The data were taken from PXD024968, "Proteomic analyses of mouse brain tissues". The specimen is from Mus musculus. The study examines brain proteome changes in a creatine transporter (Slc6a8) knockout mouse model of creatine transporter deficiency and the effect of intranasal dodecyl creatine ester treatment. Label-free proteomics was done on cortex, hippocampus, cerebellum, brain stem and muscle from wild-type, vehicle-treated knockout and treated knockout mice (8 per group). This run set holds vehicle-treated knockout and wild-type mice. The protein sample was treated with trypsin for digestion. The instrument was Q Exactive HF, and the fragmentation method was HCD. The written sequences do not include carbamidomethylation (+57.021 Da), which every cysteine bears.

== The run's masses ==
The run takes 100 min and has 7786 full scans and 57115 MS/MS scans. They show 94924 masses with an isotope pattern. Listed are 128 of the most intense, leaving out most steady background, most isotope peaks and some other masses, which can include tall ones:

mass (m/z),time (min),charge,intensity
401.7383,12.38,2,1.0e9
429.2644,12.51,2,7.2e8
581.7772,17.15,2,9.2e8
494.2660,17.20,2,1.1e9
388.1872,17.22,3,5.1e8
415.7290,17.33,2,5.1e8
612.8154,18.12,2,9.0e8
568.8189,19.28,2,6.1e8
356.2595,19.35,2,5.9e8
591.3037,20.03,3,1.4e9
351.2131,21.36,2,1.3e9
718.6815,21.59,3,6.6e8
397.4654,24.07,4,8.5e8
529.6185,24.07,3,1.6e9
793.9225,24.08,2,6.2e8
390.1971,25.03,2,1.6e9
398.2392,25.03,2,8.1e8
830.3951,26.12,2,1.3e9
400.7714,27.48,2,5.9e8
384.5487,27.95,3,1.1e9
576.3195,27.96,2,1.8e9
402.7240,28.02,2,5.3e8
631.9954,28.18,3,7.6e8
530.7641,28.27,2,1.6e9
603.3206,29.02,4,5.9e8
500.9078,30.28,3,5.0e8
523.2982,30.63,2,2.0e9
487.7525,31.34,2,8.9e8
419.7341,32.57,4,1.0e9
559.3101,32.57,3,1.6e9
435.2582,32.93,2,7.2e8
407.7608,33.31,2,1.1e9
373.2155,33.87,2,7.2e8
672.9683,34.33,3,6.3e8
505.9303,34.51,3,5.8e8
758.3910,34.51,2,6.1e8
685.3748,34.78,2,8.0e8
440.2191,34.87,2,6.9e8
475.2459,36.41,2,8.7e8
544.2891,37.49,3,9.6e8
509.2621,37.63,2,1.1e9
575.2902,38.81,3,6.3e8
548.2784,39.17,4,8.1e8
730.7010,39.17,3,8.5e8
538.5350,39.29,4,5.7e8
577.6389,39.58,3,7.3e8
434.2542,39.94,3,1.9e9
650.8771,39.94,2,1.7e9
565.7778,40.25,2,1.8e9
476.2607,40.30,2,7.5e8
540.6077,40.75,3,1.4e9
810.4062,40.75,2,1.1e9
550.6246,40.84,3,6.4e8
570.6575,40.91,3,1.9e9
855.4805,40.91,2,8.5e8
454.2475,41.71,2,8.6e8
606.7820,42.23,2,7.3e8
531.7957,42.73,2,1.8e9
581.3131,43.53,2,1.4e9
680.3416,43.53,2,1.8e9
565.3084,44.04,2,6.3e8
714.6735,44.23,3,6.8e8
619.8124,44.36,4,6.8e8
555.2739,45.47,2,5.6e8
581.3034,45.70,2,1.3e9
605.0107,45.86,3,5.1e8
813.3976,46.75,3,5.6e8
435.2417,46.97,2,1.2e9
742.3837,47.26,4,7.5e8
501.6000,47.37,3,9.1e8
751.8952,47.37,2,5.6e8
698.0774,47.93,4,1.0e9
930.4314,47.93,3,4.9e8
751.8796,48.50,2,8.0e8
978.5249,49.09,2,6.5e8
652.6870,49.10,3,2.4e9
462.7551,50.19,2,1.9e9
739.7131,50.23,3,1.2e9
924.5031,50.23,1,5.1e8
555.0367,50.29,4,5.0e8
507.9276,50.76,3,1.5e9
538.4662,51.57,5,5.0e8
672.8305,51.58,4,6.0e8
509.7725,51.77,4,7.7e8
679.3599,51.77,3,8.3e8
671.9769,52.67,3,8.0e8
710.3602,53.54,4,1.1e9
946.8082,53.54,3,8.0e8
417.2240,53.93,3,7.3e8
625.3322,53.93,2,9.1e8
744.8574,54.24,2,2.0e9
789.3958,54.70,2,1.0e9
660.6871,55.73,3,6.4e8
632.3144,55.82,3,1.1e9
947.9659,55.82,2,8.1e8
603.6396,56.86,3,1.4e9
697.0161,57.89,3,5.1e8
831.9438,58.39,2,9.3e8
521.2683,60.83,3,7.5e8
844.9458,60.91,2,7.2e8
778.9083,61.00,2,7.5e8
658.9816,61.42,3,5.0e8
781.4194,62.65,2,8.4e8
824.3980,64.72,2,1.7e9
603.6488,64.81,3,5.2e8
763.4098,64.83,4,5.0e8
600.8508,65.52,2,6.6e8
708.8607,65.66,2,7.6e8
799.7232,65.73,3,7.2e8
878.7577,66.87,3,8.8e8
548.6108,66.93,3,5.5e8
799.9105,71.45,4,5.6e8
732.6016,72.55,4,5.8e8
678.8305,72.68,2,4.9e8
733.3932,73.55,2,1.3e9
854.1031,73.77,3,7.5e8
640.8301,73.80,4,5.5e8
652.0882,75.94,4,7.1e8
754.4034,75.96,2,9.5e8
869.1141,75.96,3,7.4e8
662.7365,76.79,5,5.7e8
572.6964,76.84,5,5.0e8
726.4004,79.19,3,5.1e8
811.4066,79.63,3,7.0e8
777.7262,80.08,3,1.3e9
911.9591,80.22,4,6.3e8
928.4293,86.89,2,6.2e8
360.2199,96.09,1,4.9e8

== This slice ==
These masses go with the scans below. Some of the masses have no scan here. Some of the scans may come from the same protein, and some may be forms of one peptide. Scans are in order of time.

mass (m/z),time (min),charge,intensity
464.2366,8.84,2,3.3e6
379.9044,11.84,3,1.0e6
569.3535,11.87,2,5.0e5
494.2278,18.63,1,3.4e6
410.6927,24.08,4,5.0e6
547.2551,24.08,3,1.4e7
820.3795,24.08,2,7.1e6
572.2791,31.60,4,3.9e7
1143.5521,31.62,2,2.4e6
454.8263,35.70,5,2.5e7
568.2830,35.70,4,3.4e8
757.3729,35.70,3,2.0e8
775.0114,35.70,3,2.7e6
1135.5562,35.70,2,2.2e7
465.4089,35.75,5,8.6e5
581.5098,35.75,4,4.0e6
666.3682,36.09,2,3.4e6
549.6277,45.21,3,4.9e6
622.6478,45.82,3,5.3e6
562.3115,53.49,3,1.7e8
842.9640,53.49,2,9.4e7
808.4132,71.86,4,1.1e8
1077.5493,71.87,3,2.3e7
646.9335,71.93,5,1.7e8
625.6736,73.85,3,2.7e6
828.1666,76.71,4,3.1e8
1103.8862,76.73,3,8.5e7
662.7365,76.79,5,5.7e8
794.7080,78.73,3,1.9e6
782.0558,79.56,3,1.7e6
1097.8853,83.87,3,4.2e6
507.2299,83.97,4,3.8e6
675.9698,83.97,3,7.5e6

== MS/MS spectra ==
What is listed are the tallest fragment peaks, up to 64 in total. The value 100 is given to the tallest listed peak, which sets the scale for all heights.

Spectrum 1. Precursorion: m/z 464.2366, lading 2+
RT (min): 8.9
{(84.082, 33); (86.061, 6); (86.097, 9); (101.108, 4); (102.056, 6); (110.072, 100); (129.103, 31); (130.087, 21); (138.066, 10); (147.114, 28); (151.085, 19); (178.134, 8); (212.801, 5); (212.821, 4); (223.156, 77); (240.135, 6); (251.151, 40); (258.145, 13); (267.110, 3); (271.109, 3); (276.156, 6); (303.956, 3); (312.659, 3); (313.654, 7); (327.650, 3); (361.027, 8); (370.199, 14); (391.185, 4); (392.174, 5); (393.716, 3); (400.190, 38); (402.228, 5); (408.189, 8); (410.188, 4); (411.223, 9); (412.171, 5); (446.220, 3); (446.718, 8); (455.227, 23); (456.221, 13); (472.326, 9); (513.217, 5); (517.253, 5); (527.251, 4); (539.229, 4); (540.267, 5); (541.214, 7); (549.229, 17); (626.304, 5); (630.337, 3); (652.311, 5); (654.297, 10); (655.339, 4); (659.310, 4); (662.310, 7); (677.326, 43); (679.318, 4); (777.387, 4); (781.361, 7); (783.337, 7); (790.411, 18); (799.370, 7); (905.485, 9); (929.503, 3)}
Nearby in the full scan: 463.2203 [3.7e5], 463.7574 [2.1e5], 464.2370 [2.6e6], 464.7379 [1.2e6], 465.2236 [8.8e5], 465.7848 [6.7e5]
Putative IDs:
1) HIHELEK + a sodium ion in place of a proton (+21.982 Da) (site open): 0.90
Protein: Myosin-4 (Myh4, Q5SX39) (or a close relative)
Interpreted peaks: 84.08 [imm. K-NH3] | 86.10 [imm. L/I] | 101.11 [imm. K] | 102.06 [imm. E] | 110.07 [imm. H] | 129.10 [y1-H2O] | 130.09 [y1-NH3] | 147.11 [y1] | 223.16 [a2] | 251.15 [b2] | 258.15 [y2-H2O] | 276.16 [y2] | 370.20 [b3-H2O] | 391.19 [b6^2+] | 455.23 [parent-H2O^2+] | 539.23 [b4] | 540.27 [y4] | 652.31 [b5] | 659.31 [y5-H2O] | 677.33 [y5] | 781.36 [b6] | 790.41 [y6]

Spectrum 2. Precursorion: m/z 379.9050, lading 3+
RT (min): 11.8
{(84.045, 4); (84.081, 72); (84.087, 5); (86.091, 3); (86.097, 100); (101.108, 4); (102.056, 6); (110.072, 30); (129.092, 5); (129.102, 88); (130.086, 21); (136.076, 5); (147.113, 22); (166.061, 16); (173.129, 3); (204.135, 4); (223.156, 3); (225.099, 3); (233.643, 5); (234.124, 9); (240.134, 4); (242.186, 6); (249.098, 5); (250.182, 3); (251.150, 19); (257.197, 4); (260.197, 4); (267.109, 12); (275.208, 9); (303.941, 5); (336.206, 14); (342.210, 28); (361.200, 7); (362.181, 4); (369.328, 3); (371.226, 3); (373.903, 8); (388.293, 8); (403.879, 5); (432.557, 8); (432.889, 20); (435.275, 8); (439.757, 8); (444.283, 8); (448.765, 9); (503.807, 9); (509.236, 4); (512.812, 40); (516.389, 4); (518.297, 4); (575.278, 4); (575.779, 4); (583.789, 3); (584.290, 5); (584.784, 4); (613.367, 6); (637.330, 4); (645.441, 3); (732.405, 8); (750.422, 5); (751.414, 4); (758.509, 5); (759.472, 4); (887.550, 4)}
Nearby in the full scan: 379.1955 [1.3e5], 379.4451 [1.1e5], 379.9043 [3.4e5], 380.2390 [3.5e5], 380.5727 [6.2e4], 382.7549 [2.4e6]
Putative IDs:
1) IHELEKIKK: 0.99
Protein: Myosin-4 (Myh4, Q5SX39) (or a close relative)
Interpreted peaks: 84.05 [imm. E-H2O] | 84.08 [imm. K-NH3] | 86.10 [imm. L/I] | 101.11 [imm. K] | 102.06 [imm. E] | 110.07 [imm. H] | 129.10 [y1-H2O] | 130.09 [y1-NH3] | 147.11 [y1] | 223.16 [a2] | 242.19 [int. KI] | 249.10 [int. HE-H2O] | 250.18 [y4-NH3^2+] | 251.15 [b2] | 257.20 [y2-H2O] | 267.11 [int. HE] | 275.21 [y2] | 342.21 [y8^3+] | 362.18 [b3-H2O] | 373.90 [parent-H2O^3+] | 388.29 [y3] | 435.28 [y7-H2O^2+] | 444.28 [y7^2+] | 503.81 [y8-H2O^2+] | 509.24 [int. HELE] | 512.81 [y8^2+] | 516.39 [y4] | 732.41 [b6-H2O] | 750.42 [b6] | 758.51 [y6] | 887.55 [y7]

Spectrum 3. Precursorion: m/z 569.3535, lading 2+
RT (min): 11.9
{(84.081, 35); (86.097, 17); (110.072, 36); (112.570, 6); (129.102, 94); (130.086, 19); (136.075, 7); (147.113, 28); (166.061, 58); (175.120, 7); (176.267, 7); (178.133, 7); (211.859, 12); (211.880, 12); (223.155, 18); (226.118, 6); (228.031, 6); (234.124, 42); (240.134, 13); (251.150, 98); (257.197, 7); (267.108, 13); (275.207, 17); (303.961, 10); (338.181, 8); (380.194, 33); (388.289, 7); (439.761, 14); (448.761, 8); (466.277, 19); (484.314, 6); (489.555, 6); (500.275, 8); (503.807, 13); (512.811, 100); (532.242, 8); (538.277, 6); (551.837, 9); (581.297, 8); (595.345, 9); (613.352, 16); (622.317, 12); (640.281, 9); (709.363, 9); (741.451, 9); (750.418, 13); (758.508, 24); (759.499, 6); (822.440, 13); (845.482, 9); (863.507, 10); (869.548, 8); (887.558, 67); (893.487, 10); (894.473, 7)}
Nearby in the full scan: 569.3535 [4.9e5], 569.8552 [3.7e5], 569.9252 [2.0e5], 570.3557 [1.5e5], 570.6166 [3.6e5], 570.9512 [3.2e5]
Same neutral mass as scan 2, at another charge and at about the same time. Shared peaks include scan 2's b2, b6, y1, y2, y3, y6, y7 and y8^2+.
Putative IDs:
1) IHELEKIKK: 0.99
Protein: Myosin-4 (Myh4, Q5SX39) (or a close relative)
Interpreted peaks: 84.08 [imm. K-NH3] | 86.10 [imm. L/I] | 110.07 [imm. H] | 129.10 [y1-H2O] | 130.09 [y1-NH3] | 147.11 [y1] | 223.16 [a2] | 251.15 [b2] | 257.20 [y2-H2O] | 267.11 [int. HE] | 275.21 [y2] | 380.19 [b3] | 388.29 [y3] | 484.31 [int. LEKI] | 500.28 [int. ELEK] | 503.81 [y8-H2O^2+] | 512.81 [y8^2+] | 622.32 [b5] | 750.42 [b6] | 758.51 [y6] | 845.48 [b7-H2O] | 863.51 [b7] | 869.55 [y7-H2O] | 887.56 [y7]

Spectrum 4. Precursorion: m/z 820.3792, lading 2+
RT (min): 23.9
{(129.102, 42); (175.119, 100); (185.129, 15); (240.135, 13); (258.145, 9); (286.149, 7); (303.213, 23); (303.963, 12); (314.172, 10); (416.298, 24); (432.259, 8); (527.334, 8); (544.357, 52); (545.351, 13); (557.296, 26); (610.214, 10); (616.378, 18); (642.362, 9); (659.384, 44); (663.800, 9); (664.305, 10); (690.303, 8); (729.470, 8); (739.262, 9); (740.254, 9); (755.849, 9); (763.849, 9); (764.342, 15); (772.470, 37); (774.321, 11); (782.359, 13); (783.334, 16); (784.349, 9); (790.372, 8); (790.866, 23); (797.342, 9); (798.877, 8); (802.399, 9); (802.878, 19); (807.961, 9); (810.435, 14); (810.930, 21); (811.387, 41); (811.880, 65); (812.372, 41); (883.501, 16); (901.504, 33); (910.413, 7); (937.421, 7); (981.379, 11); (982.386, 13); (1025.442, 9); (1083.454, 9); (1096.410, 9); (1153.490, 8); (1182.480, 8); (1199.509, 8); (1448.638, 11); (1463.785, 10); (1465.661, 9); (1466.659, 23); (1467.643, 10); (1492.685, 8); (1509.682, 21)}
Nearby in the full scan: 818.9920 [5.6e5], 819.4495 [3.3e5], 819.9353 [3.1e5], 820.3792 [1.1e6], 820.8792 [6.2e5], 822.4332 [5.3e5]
Putative IDs:
1) IAEKDEEIDQLKR + an iron(III) ion in place of three protons (+52.911 Da) (site open): 0.85
Protein: Myosin-4 (Myh4, Q5SX39) (or a close relative)
Interpreted peaks: 175.12 [y1] | 185.13 [b2] | 240.14 [int. EK-H2O] | 258.15 [int. EK] | 303.21 [y2] | 314.17 [b3] | 416.30 [y3] | 527.33 [y4-NH3] | 544.36 [y4] | 557.30 [b5] | 642.36 [y5-NH3] | 659.38 [y5] | 663.80 [y10^2+] | 664.31 [y10^2+ isotope] | 763.85 [y12^2+] | 772.47 [y6] | 811.39 [parent-H2O^2+] | 811.88 [parent-NH3^2+] | 981.38 [b8] | 982.39 [b8 isotope] | 1083.45 [y8] | 1096.41 [b9] | 1448.64 [b12-NH3] | 1465.66 [b12]

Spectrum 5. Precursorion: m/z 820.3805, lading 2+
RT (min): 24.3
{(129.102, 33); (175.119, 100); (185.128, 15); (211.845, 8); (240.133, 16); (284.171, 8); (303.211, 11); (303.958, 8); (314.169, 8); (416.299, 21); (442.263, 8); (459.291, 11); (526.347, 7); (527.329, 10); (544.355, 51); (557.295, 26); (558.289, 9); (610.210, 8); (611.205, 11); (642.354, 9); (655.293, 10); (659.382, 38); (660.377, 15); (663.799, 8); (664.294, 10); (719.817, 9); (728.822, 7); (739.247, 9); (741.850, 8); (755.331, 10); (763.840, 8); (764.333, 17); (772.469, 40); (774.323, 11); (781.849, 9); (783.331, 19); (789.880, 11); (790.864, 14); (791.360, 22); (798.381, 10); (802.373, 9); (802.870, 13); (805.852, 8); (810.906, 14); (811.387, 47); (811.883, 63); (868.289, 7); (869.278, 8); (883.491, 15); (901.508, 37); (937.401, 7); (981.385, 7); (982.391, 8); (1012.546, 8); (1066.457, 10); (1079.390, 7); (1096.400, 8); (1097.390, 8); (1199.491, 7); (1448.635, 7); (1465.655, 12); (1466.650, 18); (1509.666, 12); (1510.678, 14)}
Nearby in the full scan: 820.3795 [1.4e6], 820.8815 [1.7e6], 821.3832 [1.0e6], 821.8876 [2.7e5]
The same precursor as scan 4 and at about the same time. A modification may sit on another residue here, which would move the fragments between the two sites. Recurring here: that scan's y1, y2, y3, y4, y5, y6, y10^2+ and y12^2+.
Putative IDs:
1) IAEKDEEIDQLKR plus an iron(III) ion in place of three protons (+52.911 Da), site not determined: 0.90
Protein: Myosin-4 (Myh4, Q5SX39) (or a close relative)
Interpreted peaks: 175.12 [y1] | 185.13 [b2] | 303.21 [y2] | 314.17 [b3] | 416.30 [y3] | 442.26 [b4] | 526.35 [y4-H2O] | 527.33 [y4-NH3] | 544.36 [y4] | 610.21 [b5] | 642.35 [y5-NH3] | 655.29 [y10-NH3^2+] | 659.38 [y5] | 663.80 [y10^2+] | 719.82 [y11-NH3^2+] | 739.25 [b6] | 755.33 [y12-NH3^2+] | 763.84 [y12^2+] | 772.47 [y6] | 811.39 [parent-H2O^2+] | 811.88 [parent-H2O^2+ isotope] | 868.29 [b7] | 883.49 [y7-H2O] | 901.51 [y7] | 981.39 [b8] | 982.39 [b8 isotope] | 1012.55 [y8-H2O] | 1079.39 [b9-NH3] | 1096.40 [b9] | 1448.64 [b12-NH3] | 1465.66 [b12] | 1466.65 [b12 isotope] | 1509.67 [y12-NH3] | 1510.68 [y12-NH3 isotope]

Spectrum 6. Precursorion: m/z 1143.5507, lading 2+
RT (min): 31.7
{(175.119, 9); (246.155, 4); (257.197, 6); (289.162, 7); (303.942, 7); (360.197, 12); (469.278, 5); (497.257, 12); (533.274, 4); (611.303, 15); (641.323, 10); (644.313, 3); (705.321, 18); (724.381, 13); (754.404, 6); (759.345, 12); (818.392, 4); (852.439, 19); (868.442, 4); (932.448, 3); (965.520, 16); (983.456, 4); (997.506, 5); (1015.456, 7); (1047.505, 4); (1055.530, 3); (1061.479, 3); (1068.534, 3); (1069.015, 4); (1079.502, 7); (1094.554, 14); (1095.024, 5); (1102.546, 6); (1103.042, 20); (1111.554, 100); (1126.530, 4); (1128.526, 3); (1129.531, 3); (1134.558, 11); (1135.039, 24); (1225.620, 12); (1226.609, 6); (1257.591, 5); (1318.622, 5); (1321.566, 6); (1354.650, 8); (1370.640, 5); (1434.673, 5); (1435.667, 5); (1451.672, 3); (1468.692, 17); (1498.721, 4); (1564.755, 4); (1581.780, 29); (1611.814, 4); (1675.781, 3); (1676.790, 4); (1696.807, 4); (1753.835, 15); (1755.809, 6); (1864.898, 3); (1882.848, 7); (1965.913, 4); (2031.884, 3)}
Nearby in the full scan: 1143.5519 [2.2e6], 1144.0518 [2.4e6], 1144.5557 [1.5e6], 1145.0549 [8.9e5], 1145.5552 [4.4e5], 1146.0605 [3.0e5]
Putative IDs:
1) KKM[Oxidation]EGDLNEMEIQLNHANR: 0.99
Protein: Myosin-4 (Myh4, Q5SX39) (or a close relative)
Interpreted peaks: 175.12 [y1] | 257.20 [b2] | 289.16 [y2] | 360.20 [y3] | 469.28 [b4-CH4SO] | 497.26 [y4] | 533.27 [b4] | 611.30 [y5] | 641.32 [b6-CH4SO] | 705.32 [b6] | 724.38 [y6] | 754.40 [b7-CH4SO] | 818.39 [b7] | 852.44 [y7] | 932.45 [b8] | 965.52 [y8] | 983.46 [y17-CH4SO^2+] | 1015.46 [y17^2+] | 1047.51 [b18-H2O^2+] | 1061.48 [b9] | 1079.50 [y18^2+] | 1094.55 [y9] | 1111.55 [parent-CH4SO^2+] | 1128.53 [b10-CH4SO] | 1129.53 [b10-CH4SO isotope] | 1134.56 [parent-H2O^2+] | 1135.04 [parent-NH3^2+] | 1225.62 [y10] | 1321.57 [b11] | 1354.65 [y11] | 1434.67 [b12] | 1435.67 [b12 isotope] | 1451.67 [y12-NH3] | 1468.69 [y12] | 1498.72 [b13-CH4SO] | 1564.76 [y13-NH3] | 1581.78 [y13] | 1675.78 [b14] | 1676.79 [b14 isotope] | 1696.81 [y14] | 1753.84 [y15] | 1882.85 [y16] | 1965.91 [y17-CH4SO]

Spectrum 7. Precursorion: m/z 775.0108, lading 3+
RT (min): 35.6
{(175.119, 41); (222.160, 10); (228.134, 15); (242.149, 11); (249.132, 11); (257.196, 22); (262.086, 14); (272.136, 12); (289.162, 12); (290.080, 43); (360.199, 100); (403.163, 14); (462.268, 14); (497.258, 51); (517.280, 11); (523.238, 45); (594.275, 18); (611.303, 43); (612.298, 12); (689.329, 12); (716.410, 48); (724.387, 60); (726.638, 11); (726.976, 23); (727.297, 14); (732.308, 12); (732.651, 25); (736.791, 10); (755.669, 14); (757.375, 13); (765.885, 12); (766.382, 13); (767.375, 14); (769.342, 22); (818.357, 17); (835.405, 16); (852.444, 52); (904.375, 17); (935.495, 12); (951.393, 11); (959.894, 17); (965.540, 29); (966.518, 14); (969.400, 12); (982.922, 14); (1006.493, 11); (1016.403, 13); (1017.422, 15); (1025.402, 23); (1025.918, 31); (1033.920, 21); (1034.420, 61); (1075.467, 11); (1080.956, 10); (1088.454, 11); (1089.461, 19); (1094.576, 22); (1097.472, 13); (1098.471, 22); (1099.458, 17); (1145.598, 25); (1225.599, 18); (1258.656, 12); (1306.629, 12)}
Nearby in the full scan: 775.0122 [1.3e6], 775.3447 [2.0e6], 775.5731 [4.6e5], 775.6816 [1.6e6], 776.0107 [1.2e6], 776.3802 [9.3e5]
Compared with scan 6, this peptide measures about 36.92 Da heavier. Recurring here: scan 6's y1, y2, y3, y4, y5, y6, y7 and y9. Moved by the same mass, divided by the ion's charge: scan 6's y17^2+ to 1033.92.
Putative IDs:
1) KKMEGDLNEMEIQLNHANR with an iron(III) ion in place of three protons (+52.911 Da) (unlocalised): 0.90
Protein: Myosin-4 (Myh4, Q5SX39) (or a close relative)
Interpreted peaks: 175.12 [y1] | 228.13 [int. LN] | 242.15 [int. IQ] | 249.13 [y4^2+] | 257.20 [b2] | 272.14 [y2-NH3] | 289.16 [y2] | 360.20 [y3] | 497.26 [y4] | 517.28 [b4] | 594.28 [y5-NH3] | 611.30 [y5] | 689.33 [b6] | 724.39 [y6] | 732.31 [y18^3+] | 852.44 [y7] | 1025.40 [y17-NH3^2+] | 1033.92 [y17^2+] | 1094.58 [y9]

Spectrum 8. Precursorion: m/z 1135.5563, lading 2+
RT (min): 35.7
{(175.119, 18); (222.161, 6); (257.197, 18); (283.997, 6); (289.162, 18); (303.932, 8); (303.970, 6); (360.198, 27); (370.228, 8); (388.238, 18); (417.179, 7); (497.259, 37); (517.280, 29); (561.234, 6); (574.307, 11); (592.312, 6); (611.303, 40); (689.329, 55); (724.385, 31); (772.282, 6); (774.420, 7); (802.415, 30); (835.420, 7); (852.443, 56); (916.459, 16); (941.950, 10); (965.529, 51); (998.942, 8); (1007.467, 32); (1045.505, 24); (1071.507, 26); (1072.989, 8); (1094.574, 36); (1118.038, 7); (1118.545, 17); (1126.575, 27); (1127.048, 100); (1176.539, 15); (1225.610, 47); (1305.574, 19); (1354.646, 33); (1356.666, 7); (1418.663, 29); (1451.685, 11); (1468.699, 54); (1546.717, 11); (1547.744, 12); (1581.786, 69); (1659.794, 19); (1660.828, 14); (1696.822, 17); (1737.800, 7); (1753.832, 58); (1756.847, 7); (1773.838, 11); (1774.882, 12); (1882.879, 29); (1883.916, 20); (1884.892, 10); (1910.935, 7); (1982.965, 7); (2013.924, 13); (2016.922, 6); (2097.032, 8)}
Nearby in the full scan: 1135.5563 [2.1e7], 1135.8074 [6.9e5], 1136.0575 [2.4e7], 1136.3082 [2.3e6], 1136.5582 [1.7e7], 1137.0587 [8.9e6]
Against scan 6, this peptide measures about 15.99 Da lighter. The peaks in common include that scan's y9, y10, y11, y12, y13, y14, y15 and y16. Shifted by that mass: scan 6's b4 to 517.28, b6 to 689.33, b7 to 802.42, b8 to 916.46, b9 to 1045.51.
Putative IDs:
1) KKMEGDLNEMEIQLNHANR: 0.99
Protein: Myosin-4 (Myh4, Q5SX39) (or a close relative)
Interpreted peaks: 175.12 [y1] | 257.20 [b2] | 289.16 [y2] | 360.20 [y3] | 370.23 [b3-H2O] | 388.24 [b3] | 497.26 [y4] | 517.28 [b4] | 574.31 [b5] | 611.30 [y5] | 689.33 [b6] | 724.39 [y6] | 774.42 [a7] | 802.42 [b7] | 835.42 [y7-NH3] | 852.44 [y7] | 916.46 [b8] | 941.95 [y16^2+] | 965.53 [y8] | 998.94 [y17-NH3^2+] | 1007.47 [y17^2+] | 1045.51 [b9] | 1071.51 [y18^2+] | 1094.57 [y9] | 1127.05 [parent-NH3^2+] | 1176.54 [b10] | 1225.61 [y10] | 1305.57 [b11] | 1354.65 [y11] | 1418.66 [b12] | 1451.69 [y12-NH3] | 1468.70 [y12] | 1546.72 [b13] | 1581.79 [y13] | 1659.79 [b14] | 1696.82 [y14] | 1753.83 [y15] | 1756.85 [b15-NH3] | 1773.84 [b15] | 1882.88 [y16] | 1910.94 [b16] | 2013.92 [y17]

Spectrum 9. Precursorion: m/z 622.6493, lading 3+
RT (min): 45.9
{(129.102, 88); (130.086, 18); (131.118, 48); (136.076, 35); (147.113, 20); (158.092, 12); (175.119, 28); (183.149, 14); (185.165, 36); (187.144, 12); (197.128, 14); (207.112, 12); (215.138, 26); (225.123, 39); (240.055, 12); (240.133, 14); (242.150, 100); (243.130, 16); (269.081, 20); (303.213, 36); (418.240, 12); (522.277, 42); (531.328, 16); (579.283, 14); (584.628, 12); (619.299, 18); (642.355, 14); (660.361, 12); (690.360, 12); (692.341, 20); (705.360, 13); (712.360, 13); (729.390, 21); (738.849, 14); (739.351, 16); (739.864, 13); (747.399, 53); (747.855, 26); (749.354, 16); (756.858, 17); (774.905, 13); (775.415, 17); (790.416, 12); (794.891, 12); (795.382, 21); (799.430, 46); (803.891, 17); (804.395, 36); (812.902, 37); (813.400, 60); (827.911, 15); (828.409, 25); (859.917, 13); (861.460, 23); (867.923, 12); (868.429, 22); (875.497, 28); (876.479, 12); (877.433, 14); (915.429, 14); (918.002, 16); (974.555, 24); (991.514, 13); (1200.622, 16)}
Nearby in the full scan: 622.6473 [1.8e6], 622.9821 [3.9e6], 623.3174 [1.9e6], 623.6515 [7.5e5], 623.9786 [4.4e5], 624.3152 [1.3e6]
Putative IDs:
1) IQLELNQVKSEIDRK + an iron(III) ion in place of three protons (+52.911 Da) (site open): 0.90
Protein: Myosin-4 (Myh4, Q5SX39) (or a close relative)
Interpreted peaks: 129.10 [y1-H2O] | 130.09 [y1-NH3] | 147.11 [y1] | 225.12 [b2-NH3] | 242.15 [b2] | 303.21 [y2] | 418.24 [y3] | 531.33 [y4] | 642.36 [y5-H2O] | 660.36 [y5] | 729.39 [y6-H2O] | 747.40 [y6] | 747.86 [y12-NH3^2+] | 803.89 [y13-H2O^2+] | 804.40 [y13-NH3^2+] | 812.90 [y13^2+] | 813.40 [y13^2+ isotope] | 867.92 [y14-H2O^2+] | 868.43 [y14-NH3^2+] | 875.50 [y7] | 974.56 [y8]

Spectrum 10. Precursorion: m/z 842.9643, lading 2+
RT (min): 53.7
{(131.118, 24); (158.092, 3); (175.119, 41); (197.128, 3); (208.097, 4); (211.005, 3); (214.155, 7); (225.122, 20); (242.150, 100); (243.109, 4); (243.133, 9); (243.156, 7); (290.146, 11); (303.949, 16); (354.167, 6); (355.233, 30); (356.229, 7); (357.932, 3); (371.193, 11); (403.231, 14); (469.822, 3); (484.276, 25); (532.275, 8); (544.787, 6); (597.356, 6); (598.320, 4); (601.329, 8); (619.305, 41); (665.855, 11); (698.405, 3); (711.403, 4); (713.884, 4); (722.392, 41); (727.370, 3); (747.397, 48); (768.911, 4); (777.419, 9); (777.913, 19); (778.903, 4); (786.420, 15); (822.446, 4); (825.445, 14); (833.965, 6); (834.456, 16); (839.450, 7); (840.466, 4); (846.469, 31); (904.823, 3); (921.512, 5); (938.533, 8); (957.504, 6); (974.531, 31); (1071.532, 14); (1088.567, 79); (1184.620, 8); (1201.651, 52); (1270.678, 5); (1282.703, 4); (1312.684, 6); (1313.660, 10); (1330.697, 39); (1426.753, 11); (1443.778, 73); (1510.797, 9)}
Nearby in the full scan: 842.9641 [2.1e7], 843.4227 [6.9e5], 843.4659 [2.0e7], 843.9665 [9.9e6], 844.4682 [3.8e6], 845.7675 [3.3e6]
Putative IDs:
1) IQLELNQVKSEIDR: 0.99
Protein: Myosin-4 (Myh4, Q5SX39) (or a close relative)
Interpreted peaks: 158.09 [y1-NH3] | 175.12 [y1] | 214.16 [a2] | 225.12 [b2-NH3] | 242.15 [b2] | 243.11 [int. NQ] | 243.13 [int. LE] | 290.15 [y2] | 355.23 [b3] | 356.23 [int. QVK] | 371.19 [int. QLE] | 403.23 [y3] | 484.28 [b4] | 532.28 [y4] | 544.79 [y9^2+] | 597.36 [b5] | 601.33 [y10^2+] | 619.31 [y5] | 665.86 [y11^2+] | 698.41 [b12^2+] | 711.40 [b6] | 713.88 [y12-NH3^2+] | 722.39 [y12^2+] | 747.40 [y6] | 777.42 [y13-H2O^2+] | 777.91 [y13-NH3^2+] | 786.42 [y13^2+] | 833.97 [parent-H2O^2+] | 834.46 [parent-NH3^2+] | 839.45 [b7] | 846.47 [y7] | 921.51 [b8-NH3] | 938.53 [b8] | 957.50 [y8-NH3] | 974.53 [y8] | 1071.53 [y9-NH3] | 1088.57 [y9] | 1184.62 [y10-NH3] | 1201.65 [y10] | 1282.70 [b11] | 1312.68 [y11-H2O] | 1313.66 [y11-NH3] | 1330.70 [y11] | 1426.75 [y12-NH3] | 1443.78 [y12] | 1510.80 [b13]

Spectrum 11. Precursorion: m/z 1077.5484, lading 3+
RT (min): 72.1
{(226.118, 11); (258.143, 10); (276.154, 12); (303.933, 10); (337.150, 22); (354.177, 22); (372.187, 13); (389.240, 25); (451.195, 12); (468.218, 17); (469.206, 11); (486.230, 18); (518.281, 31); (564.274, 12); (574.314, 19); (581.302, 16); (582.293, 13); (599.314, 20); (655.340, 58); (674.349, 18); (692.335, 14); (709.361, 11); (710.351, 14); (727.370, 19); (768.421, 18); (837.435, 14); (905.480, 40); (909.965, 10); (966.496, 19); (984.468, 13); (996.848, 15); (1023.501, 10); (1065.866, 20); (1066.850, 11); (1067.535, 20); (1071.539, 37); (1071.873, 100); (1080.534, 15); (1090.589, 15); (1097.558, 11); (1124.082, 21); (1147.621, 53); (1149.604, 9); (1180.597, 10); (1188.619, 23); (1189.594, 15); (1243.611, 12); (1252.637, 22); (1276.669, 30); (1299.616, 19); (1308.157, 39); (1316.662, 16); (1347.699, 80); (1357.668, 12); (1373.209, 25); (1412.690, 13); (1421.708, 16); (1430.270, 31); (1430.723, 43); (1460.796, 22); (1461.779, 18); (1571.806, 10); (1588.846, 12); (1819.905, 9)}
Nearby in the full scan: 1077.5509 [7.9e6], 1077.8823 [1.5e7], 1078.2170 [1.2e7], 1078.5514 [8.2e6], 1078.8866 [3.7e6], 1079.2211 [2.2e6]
Putative IDs:
1) ENKNLQQEISDLTEQIAEGGKHIHELEK: 0.99
Protein: Myosin-4 (Myh4, Q5SX39) (or a close relative)
Interpreted peaks: 258.14 [y2-H2O] | 276.15 [y2] | 354.18 [b3-H2O] | 372.19 [b3] | 389.24 [y3] | 468.22 [b4-H2O] | 469.21 [b4-NH3] | 486.23 [b4] | 518.28 [y4] | 574.31 [y10^2+] | 581.30 [b5-H2O] | 582.29 [b5-NH3] | 599.31 [b5] | 655.34 [y5] | 674.35 [y12^2+] | 709.36 [b6-H2O] | 710.35 [b6-NH3] | 727.37 [b6] | 768.42 [y6] | 837.44 [b7-H2O] | 905.48 [y7] | 909.97 [y16^2+] | 966.50 [y17^2+] | 984.47 [b8] | 1067.54 [y19^2+] | 1071.54 [parent-H2O^3+] | 1071.87 [parent-NH3^3+] | 1080.53 [b9-NH3] | 1090.59 [y9] | 1097.56 [b9] | 1124.08 [y20^2+] | 1147.62 [y10] | 1188.62 [y21^2+] | 1243.61 [y22-H2O^2+] | 1252.64 [y22^2+] | 1276.67 [y11] | 1299.62 [b11] | 1308.16 [y23-NH3^2+] | 1316.66 [y23^2+] | 1347.70 [y12] | 1373.21 [y24^2+] | 1412.69 [b12] | 1421.71 [b25^2+] | 1460.80 [y13] | 1571.81 [y14-NH3] | 1588.85 [y14]

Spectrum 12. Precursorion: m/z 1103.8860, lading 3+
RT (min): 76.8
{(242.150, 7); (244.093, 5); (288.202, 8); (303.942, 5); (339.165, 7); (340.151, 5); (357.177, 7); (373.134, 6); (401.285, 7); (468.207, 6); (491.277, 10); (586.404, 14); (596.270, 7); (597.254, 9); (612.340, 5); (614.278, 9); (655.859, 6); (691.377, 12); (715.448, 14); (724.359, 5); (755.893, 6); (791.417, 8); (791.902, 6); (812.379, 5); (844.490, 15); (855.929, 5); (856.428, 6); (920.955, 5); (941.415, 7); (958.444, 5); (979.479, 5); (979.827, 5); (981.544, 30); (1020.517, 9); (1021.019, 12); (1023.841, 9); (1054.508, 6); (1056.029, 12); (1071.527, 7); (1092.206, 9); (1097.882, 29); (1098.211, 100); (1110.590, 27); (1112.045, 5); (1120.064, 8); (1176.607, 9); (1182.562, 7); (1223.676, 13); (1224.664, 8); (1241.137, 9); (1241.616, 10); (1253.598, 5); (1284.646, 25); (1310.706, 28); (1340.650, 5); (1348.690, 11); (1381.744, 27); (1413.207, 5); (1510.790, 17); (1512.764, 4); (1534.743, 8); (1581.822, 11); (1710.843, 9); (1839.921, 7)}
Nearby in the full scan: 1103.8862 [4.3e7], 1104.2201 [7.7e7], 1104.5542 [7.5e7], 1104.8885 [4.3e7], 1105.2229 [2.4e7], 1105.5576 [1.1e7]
Putative IDs:
1) QIDQEKSELQASLEEAEASLEHEEGKILR: 0.99
Protein: Myosin-4 (Myh4, Q5SX39)
Interpreted peaks: 242.15 [b2] | 244.09 [int. DQ] | 288.20 [y2] | 339.17 [b3-H2O] | 340.15 [b3-NH3] | 357.18 [b3] | 373.13 [int. DQE] | 401.29 [y3] | 468.21 [b4-NH3] | 491.28 [y8^2+] | 586.40 [y5] | 596.27 [b5-H2O] | 597.25 [b5-NH3] | 612.34 [y10^2+] | 614.28 [b5] | 655.86 [y11^2+] | 691.38 [y12^2+] | 715.45 [y6] | 724.36 [b6-H2O] | 755.89 [y13^2+] | 791.42 [y14^2+] | 812.38 [b7-NH3] | 844.49 [y7] | 855.93 [y15^2+] | 856.43 [y15^2+ isotope] | 941.42 [b8-NH3] | 958.44 [b8] | 981.54 [y8] | 1020.52 [y18^2+] | 1021.02 [y18^2+ isotope] | 1054.51 [b9-NH3] | 1056.03 [y19^2+] | 1071.53 [b9] | 1097.88 [parent-H2O^3+] | 1098.21 [parent-NH3^3+] | 1110.59 [y9] | 1120.06 [y20^2+] | 1176.61 [y21^2+] | 1182.56 [b10-NH3] | 1223.68 [y10] | 1241.14 [y22^2+] | 1253.60 [b11-NH3] | 1284.65 [y23^2+] | 1310.71 [y11] | 1340.65 [b12-NH3] | 1348.69 [y24^2+] | 1381.74 [y12] | 1413.21 [y25^2+] | 1510.79 [y13] | 1534.74 [y27^2+] | 1581.82 [y14] | 1839.92 [y16]

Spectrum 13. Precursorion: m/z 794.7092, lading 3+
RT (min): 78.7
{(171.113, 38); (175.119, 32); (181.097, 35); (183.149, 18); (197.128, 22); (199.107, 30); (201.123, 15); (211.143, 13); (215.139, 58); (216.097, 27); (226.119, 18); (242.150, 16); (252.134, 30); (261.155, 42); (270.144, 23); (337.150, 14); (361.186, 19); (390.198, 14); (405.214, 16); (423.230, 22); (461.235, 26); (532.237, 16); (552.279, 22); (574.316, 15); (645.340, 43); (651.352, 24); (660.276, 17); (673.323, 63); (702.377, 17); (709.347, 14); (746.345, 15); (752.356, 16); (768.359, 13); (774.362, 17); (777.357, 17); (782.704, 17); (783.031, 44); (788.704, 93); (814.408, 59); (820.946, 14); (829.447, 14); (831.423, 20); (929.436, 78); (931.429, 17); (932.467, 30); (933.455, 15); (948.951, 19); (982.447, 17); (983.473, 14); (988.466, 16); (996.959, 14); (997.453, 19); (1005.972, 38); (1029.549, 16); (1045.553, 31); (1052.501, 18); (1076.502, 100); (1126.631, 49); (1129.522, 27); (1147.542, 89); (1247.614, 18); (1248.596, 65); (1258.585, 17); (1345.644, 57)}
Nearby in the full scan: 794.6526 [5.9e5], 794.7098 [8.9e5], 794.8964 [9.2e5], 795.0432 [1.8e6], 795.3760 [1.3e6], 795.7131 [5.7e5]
Putative IDs:
1) ENKNLQQEISDLTEQIAEGGK + a calcium ion in place of two protons (+37.947 Da) (site open): 0.90
Protein: Myosin-4 (Myh4, Q5SX39) (or a close relative)
Interpreted peaks: 216.10 [a2] | 261.16 [y3] | 390.20 [y4] | 461.24 [y5] | 574.32 [y6] | 660.28 [b11-H2O^2+] | 702.38 [y7] | 788.70 [parent-H2O^3+] | 831.42 [y8] | 932.47 [y9] | 948.95 [y17^2+] | 996.96 [b17^2+] | 997.45 [y18-NH3^2+] | 1005.97 [y18^2+] | 1045.55 [y10] | 1247.61 [y12]

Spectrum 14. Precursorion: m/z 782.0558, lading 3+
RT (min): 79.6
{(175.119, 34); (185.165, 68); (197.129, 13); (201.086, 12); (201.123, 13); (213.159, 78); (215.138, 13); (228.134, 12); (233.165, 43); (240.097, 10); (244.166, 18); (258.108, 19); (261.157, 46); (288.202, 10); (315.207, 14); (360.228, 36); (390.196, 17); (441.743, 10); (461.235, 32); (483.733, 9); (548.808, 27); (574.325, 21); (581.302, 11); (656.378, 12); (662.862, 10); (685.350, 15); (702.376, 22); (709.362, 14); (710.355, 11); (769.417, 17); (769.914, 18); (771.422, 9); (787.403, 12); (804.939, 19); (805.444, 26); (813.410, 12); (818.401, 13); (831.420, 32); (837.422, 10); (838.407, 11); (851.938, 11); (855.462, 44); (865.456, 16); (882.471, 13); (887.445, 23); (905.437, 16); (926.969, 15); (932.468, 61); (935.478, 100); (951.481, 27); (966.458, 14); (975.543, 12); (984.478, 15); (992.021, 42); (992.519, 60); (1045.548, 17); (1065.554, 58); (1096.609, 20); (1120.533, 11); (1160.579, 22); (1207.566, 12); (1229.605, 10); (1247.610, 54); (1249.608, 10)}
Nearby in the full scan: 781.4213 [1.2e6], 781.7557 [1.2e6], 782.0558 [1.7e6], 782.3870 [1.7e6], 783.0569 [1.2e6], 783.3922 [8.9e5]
Relative to scan 13, this peptide measures about 37.96 Da lighter. The peaks in common include scan 13's y4, y5, y6, y7, y8, y9, y10 and y12.
Putative IDs:
1) ENKNLQQEISDLTEQIAEGGK: 0.99
Protein: Myosin-4 (Myh4, Q5SX39) (or a close relative)
Interpreted peaks: 240.10 [int. AEG-H2O] | 258.11 [int. AEG] | 261.16 [y3] | 390.20 [y4] | 461.24 [y5] | 483.73 [b8-H2O^2+] | 574.33 [y6] | 581.30 [b5-H2O] | 685.35 [y7-NH3] | 702.38 [y7] | 709.36 [b6-H2O] | 710.36 [b6-NH3] | 813.41 [y8-H2O] | 831.42 [y8] | 837.42 [b7-H2O] | 838.41 [b7-NH3] | 932.47 [y9] | 966.46 [b8-H2O] | 984.48 [b8] | 1045.55 [y10] | 1160.58 [y11] | 1229.61 [y12-H2O] | 1247.61 [y12]

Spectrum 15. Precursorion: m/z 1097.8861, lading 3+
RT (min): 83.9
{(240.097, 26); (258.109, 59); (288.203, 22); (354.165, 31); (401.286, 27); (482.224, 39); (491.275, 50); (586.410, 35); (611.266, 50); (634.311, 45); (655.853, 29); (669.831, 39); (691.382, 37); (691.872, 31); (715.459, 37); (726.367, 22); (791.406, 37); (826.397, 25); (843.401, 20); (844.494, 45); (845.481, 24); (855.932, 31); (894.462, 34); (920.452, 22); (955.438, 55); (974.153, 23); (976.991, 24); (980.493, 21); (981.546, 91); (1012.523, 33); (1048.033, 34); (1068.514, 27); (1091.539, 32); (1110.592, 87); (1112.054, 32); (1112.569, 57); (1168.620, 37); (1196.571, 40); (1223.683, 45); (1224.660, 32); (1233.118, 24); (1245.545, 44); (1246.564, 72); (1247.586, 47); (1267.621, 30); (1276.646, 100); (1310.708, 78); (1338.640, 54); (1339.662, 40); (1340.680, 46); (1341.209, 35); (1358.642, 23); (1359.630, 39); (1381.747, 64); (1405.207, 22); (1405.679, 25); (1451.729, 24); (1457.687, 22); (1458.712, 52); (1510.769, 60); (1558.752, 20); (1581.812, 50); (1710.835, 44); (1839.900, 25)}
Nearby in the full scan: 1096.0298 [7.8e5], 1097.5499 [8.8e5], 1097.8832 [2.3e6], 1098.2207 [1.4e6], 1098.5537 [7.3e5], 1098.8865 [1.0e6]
Putative IDs:
1) QID[Dehydrated]QEKSELQASLEEAEASLEHEEGKILR: 0.30
2) QIDQEKSELQAS[Dehydrated]LEEAEASLEHEEGKILR: 0.20
3) QIDQEKS[Dehydrated]ELQASLEEAEASLEHEEGKILR: 0.20
4) QIDQE[Dehydrated]KSELQASLEEAEASLEHEEGKILR: 0.10
Protein: Myosin-4 (Myh4, Q5SX39), if the peptide is right
Interpreted peaks for the leading candidate: 240.10 [int. QE-H2O] | 258.11 [int. QE] | 288.20 [y2] | 354.17 [b6-NH3^2+] | 401.29 [y3] | 491.28 [y8^2+] | 586.41 [y5] | 655.85 [y11^2+] | 691.38 [y12^2+] | 715.46 [y6] | 791.41 [b14^2+] | 844.49 [y7] | 855.93 [y15^2+] | 920.45 [y16^2+] | 976.99 [y17^2+] | 981.55 [y8] | 1091.54 [b20^2+] | 1110.59 [y9] | 1223.68 [y10] | 1310.71 [y11] | 1339.66 [b12] | 1381.75 [y12] | 1510.77 [y13] | 1581.81 [y14] | 1710.84 [b15] | 1839.90 [y16]

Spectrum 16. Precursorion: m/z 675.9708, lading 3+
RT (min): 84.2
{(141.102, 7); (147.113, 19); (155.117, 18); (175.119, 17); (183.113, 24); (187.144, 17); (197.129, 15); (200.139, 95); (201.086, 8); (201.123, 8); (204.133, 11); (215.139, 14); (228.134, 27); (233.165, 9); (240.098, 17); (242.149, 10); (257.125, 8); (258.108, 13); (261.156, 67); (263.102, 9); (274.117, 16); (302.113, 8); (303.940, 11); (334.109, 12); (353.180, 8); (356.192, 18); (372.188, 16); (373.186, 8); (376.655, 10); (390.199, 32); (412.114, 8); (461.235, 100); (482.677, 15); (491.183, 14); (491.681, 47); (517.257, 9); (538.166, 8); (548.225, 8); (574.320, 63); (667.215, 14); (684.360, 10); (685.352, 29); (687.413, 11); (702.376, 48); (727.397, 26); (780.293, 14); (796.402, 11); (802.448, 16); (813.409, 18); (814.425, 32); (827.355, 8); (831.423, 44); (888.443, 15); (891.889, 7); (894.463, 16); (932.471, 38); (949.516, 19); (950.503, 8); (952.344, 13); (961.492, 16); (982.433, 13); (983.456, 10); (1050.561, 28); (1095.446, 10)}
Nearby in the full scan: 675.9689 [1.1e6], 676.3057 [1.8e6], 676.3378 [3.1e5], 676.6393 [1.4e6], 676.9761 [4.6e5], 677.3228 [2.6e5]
Compared with scan 14, the neutral mass is about 318.26 Da lighter. Shared peaks include that scan's y3, y4, y5, y6, y7, y8 and y9.
Putative IDs:
1) NLQQEISDLTEQIAEGGK with an iron(III) ion in place of three protons (+52.911 Da); the site is not settled: 0.90
Protein: Myosin-4 (Myh4, Q5SX39) (or a close relative)
Interpreted peaks: 147.11 [y1] | 183.11 [int. IS-H2O] | 187.14 [int. LT-CO] | 197.13 [int. LT-H2O] | 200.14 [a2] | 201.09 [int. AE] | 201.12 [int. IS] | 204.13 [y2] | 215.14 [int. LT] | 228.13 [b2] | 240.10 [int. EQ-H2O] | 242.15 [int. LQ] | 257.13 [int. QQ] | 258.11 [int. EQ] | 261.16 [y3] | 356.19 [b3] | 372.19 [y4-H2O] | 390.20 [y4] | 461.24 [y5] | 574.32 [y6] | 684.36 [y7-H2O] | 685.35 [y7-NH3] | 702.38 [y7] | 813.41 [y8-H2O] | 831.42 [y8] | 932.47 [y9]

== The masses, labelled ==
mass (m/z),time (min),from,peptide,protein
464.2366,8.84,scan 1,HIHELEK with a sodium ion in place of a proton (+21.982 Da) (unlocalised),Myh4 (or a close relative)
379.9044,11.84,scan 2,IHELEKIKK,Myh4 (or a close relative)
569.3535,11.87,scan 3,IHELEKIKK,Myh4 (or a close relative)
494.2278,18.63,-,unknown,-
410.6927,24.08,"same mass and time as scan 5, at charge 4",IAEKDEEIDQLKR with an iron(III) ion in place of three protons (+52.911 Da); the site is not settled,Myh4 (or a close relative)
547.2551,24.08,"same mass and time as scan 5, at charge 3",IAEKDEEIDQLKR with an iron(III) ion in place of three protons (+52.911 Da); the site is not settled,Myh4 (or a close relative)
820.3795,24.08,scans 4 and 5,IAEKDEEIDQLKR + an iron(III) ion in place of three protons (+52.911 Da) (site open),Myh4 (or a close relative)
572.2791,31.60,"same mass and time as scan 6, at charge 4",KKM[Oxidation]EGDLNEMEIQLNHANR,Myh4 (or a close relative)
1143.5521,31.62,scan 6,KKM[Oxidation]EGDLNEMEIQLNHANR,Myh4 (or a close relative)
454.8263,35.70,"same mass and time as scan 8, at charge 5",KKMEGDLNEMEIQLNHANR,Myh4 (or a close relative)
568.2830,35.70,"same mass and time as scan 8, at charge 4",KKMEGDLNEMEIQLNHANR,Myh4 (or a close relative)
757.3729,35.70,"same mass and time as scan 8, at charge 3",KKMEGDLNEMEIQLNHANR,Myh4 (or a close relative)
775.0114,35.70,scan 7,"KKMEGDLNEMEIQLNHANR and an iron(III) ion in place of three protons (+52.911 Da), position not fixed by the fragments",Myh4 (or a close relative)
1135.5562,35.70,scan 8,KKMEGDLNEMEIQLNHANR,Myh4 (or a close relative)
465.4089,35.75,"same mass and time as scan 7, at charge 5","KKMEGDLNEMEIQLNHANR and an iron(III) ion in place of three protons (+52.911 Da), position not fixed by the fragments",Myh4 (or a close relative)
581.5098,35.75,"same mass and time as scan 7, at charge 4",KKMEGDLNEMEIQLNHANR with an iron(III) ion in place of three protons (+52.911 Da) (unlocalised),Myh4 (or a close relative)
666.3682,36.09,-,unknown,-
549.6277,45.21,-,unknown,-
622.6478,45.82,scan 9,"IQLELNQVKSEIDRK and an iron(III) ion in place of three protons (+52.911 Da), position not fixed by the fragments",Myh4 (or a close relative)
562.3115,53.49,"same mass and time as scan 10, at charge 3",IQLELNQVKSEIDR,Myh4 (or a close relative)
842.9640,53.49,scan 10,IQLELNQVKSEIDR,Myh4 (or a close relative)
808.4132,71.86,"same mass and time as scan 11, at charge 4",ENKNLQQEISDLTEQIAEGGKHIHELEK,Myh4 (or a close relative)
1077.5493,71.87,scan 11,ENKNLQQEISDLTEQIAEGGKHIHELEK,Myh4 (or a close relative)
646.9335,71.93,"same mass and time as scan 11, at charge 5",ENKNLQQEISDLTEQIAEGGKHIHELEK,Myh4 (or a close relative)
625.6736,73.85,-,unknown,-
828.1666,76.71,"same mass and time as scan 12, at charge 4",QIDQEKSELQASLEEAEASLEHEEGKILR,Myh4
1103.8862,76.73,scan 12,QIDQEKSELQASLEEAEASLEHEEGKILR,Myh4
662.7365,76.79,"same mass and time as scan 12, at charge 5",QIDQEKSELQASLEEAEASLEHEEGKILR,Myh4
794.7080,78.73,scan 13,ENKNLQQEISDLTEQIAEGGK with a calcium ion in place of two protons (+37.947 Da); the site is not settled,Myh4 (or a close relative)
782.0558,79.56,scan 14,ENKNLQQEISDLTEQIAEGGK,Myh4 (or a close relative)
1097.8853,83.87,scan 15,QID[Dehydrated]QEKSELQASLEEAEASLEHEEGKILR (only a guess),"Myh4, if the peptide is right"
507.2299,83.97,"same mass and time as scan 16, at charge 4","NLQQEISDLTEQIAEGGK plus an iron(III) ion in place of three protons (+52.911 Da), site not determined",Myh4 (or a close relative)
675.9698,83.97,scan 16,"NLQQEISDLTEQIAEGGK, carrying an iron(III) ion in place of three protons (+52.911 Da) at an undetermined site",Myh4 (or a close relative)

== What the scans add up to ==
- Scans 1, 2, 3, 4, 5, 6, 7, 8, 9, 10, 11, 12, 13, 14 and 16: 10 peptides of Myosin-4 (Myh4, Q5SX39). These scans cover residues 1505-1592 and 1620-1638 of its 1939 residues. 9 of the peptides could also come from a close relative. Scan 15 may belong here too.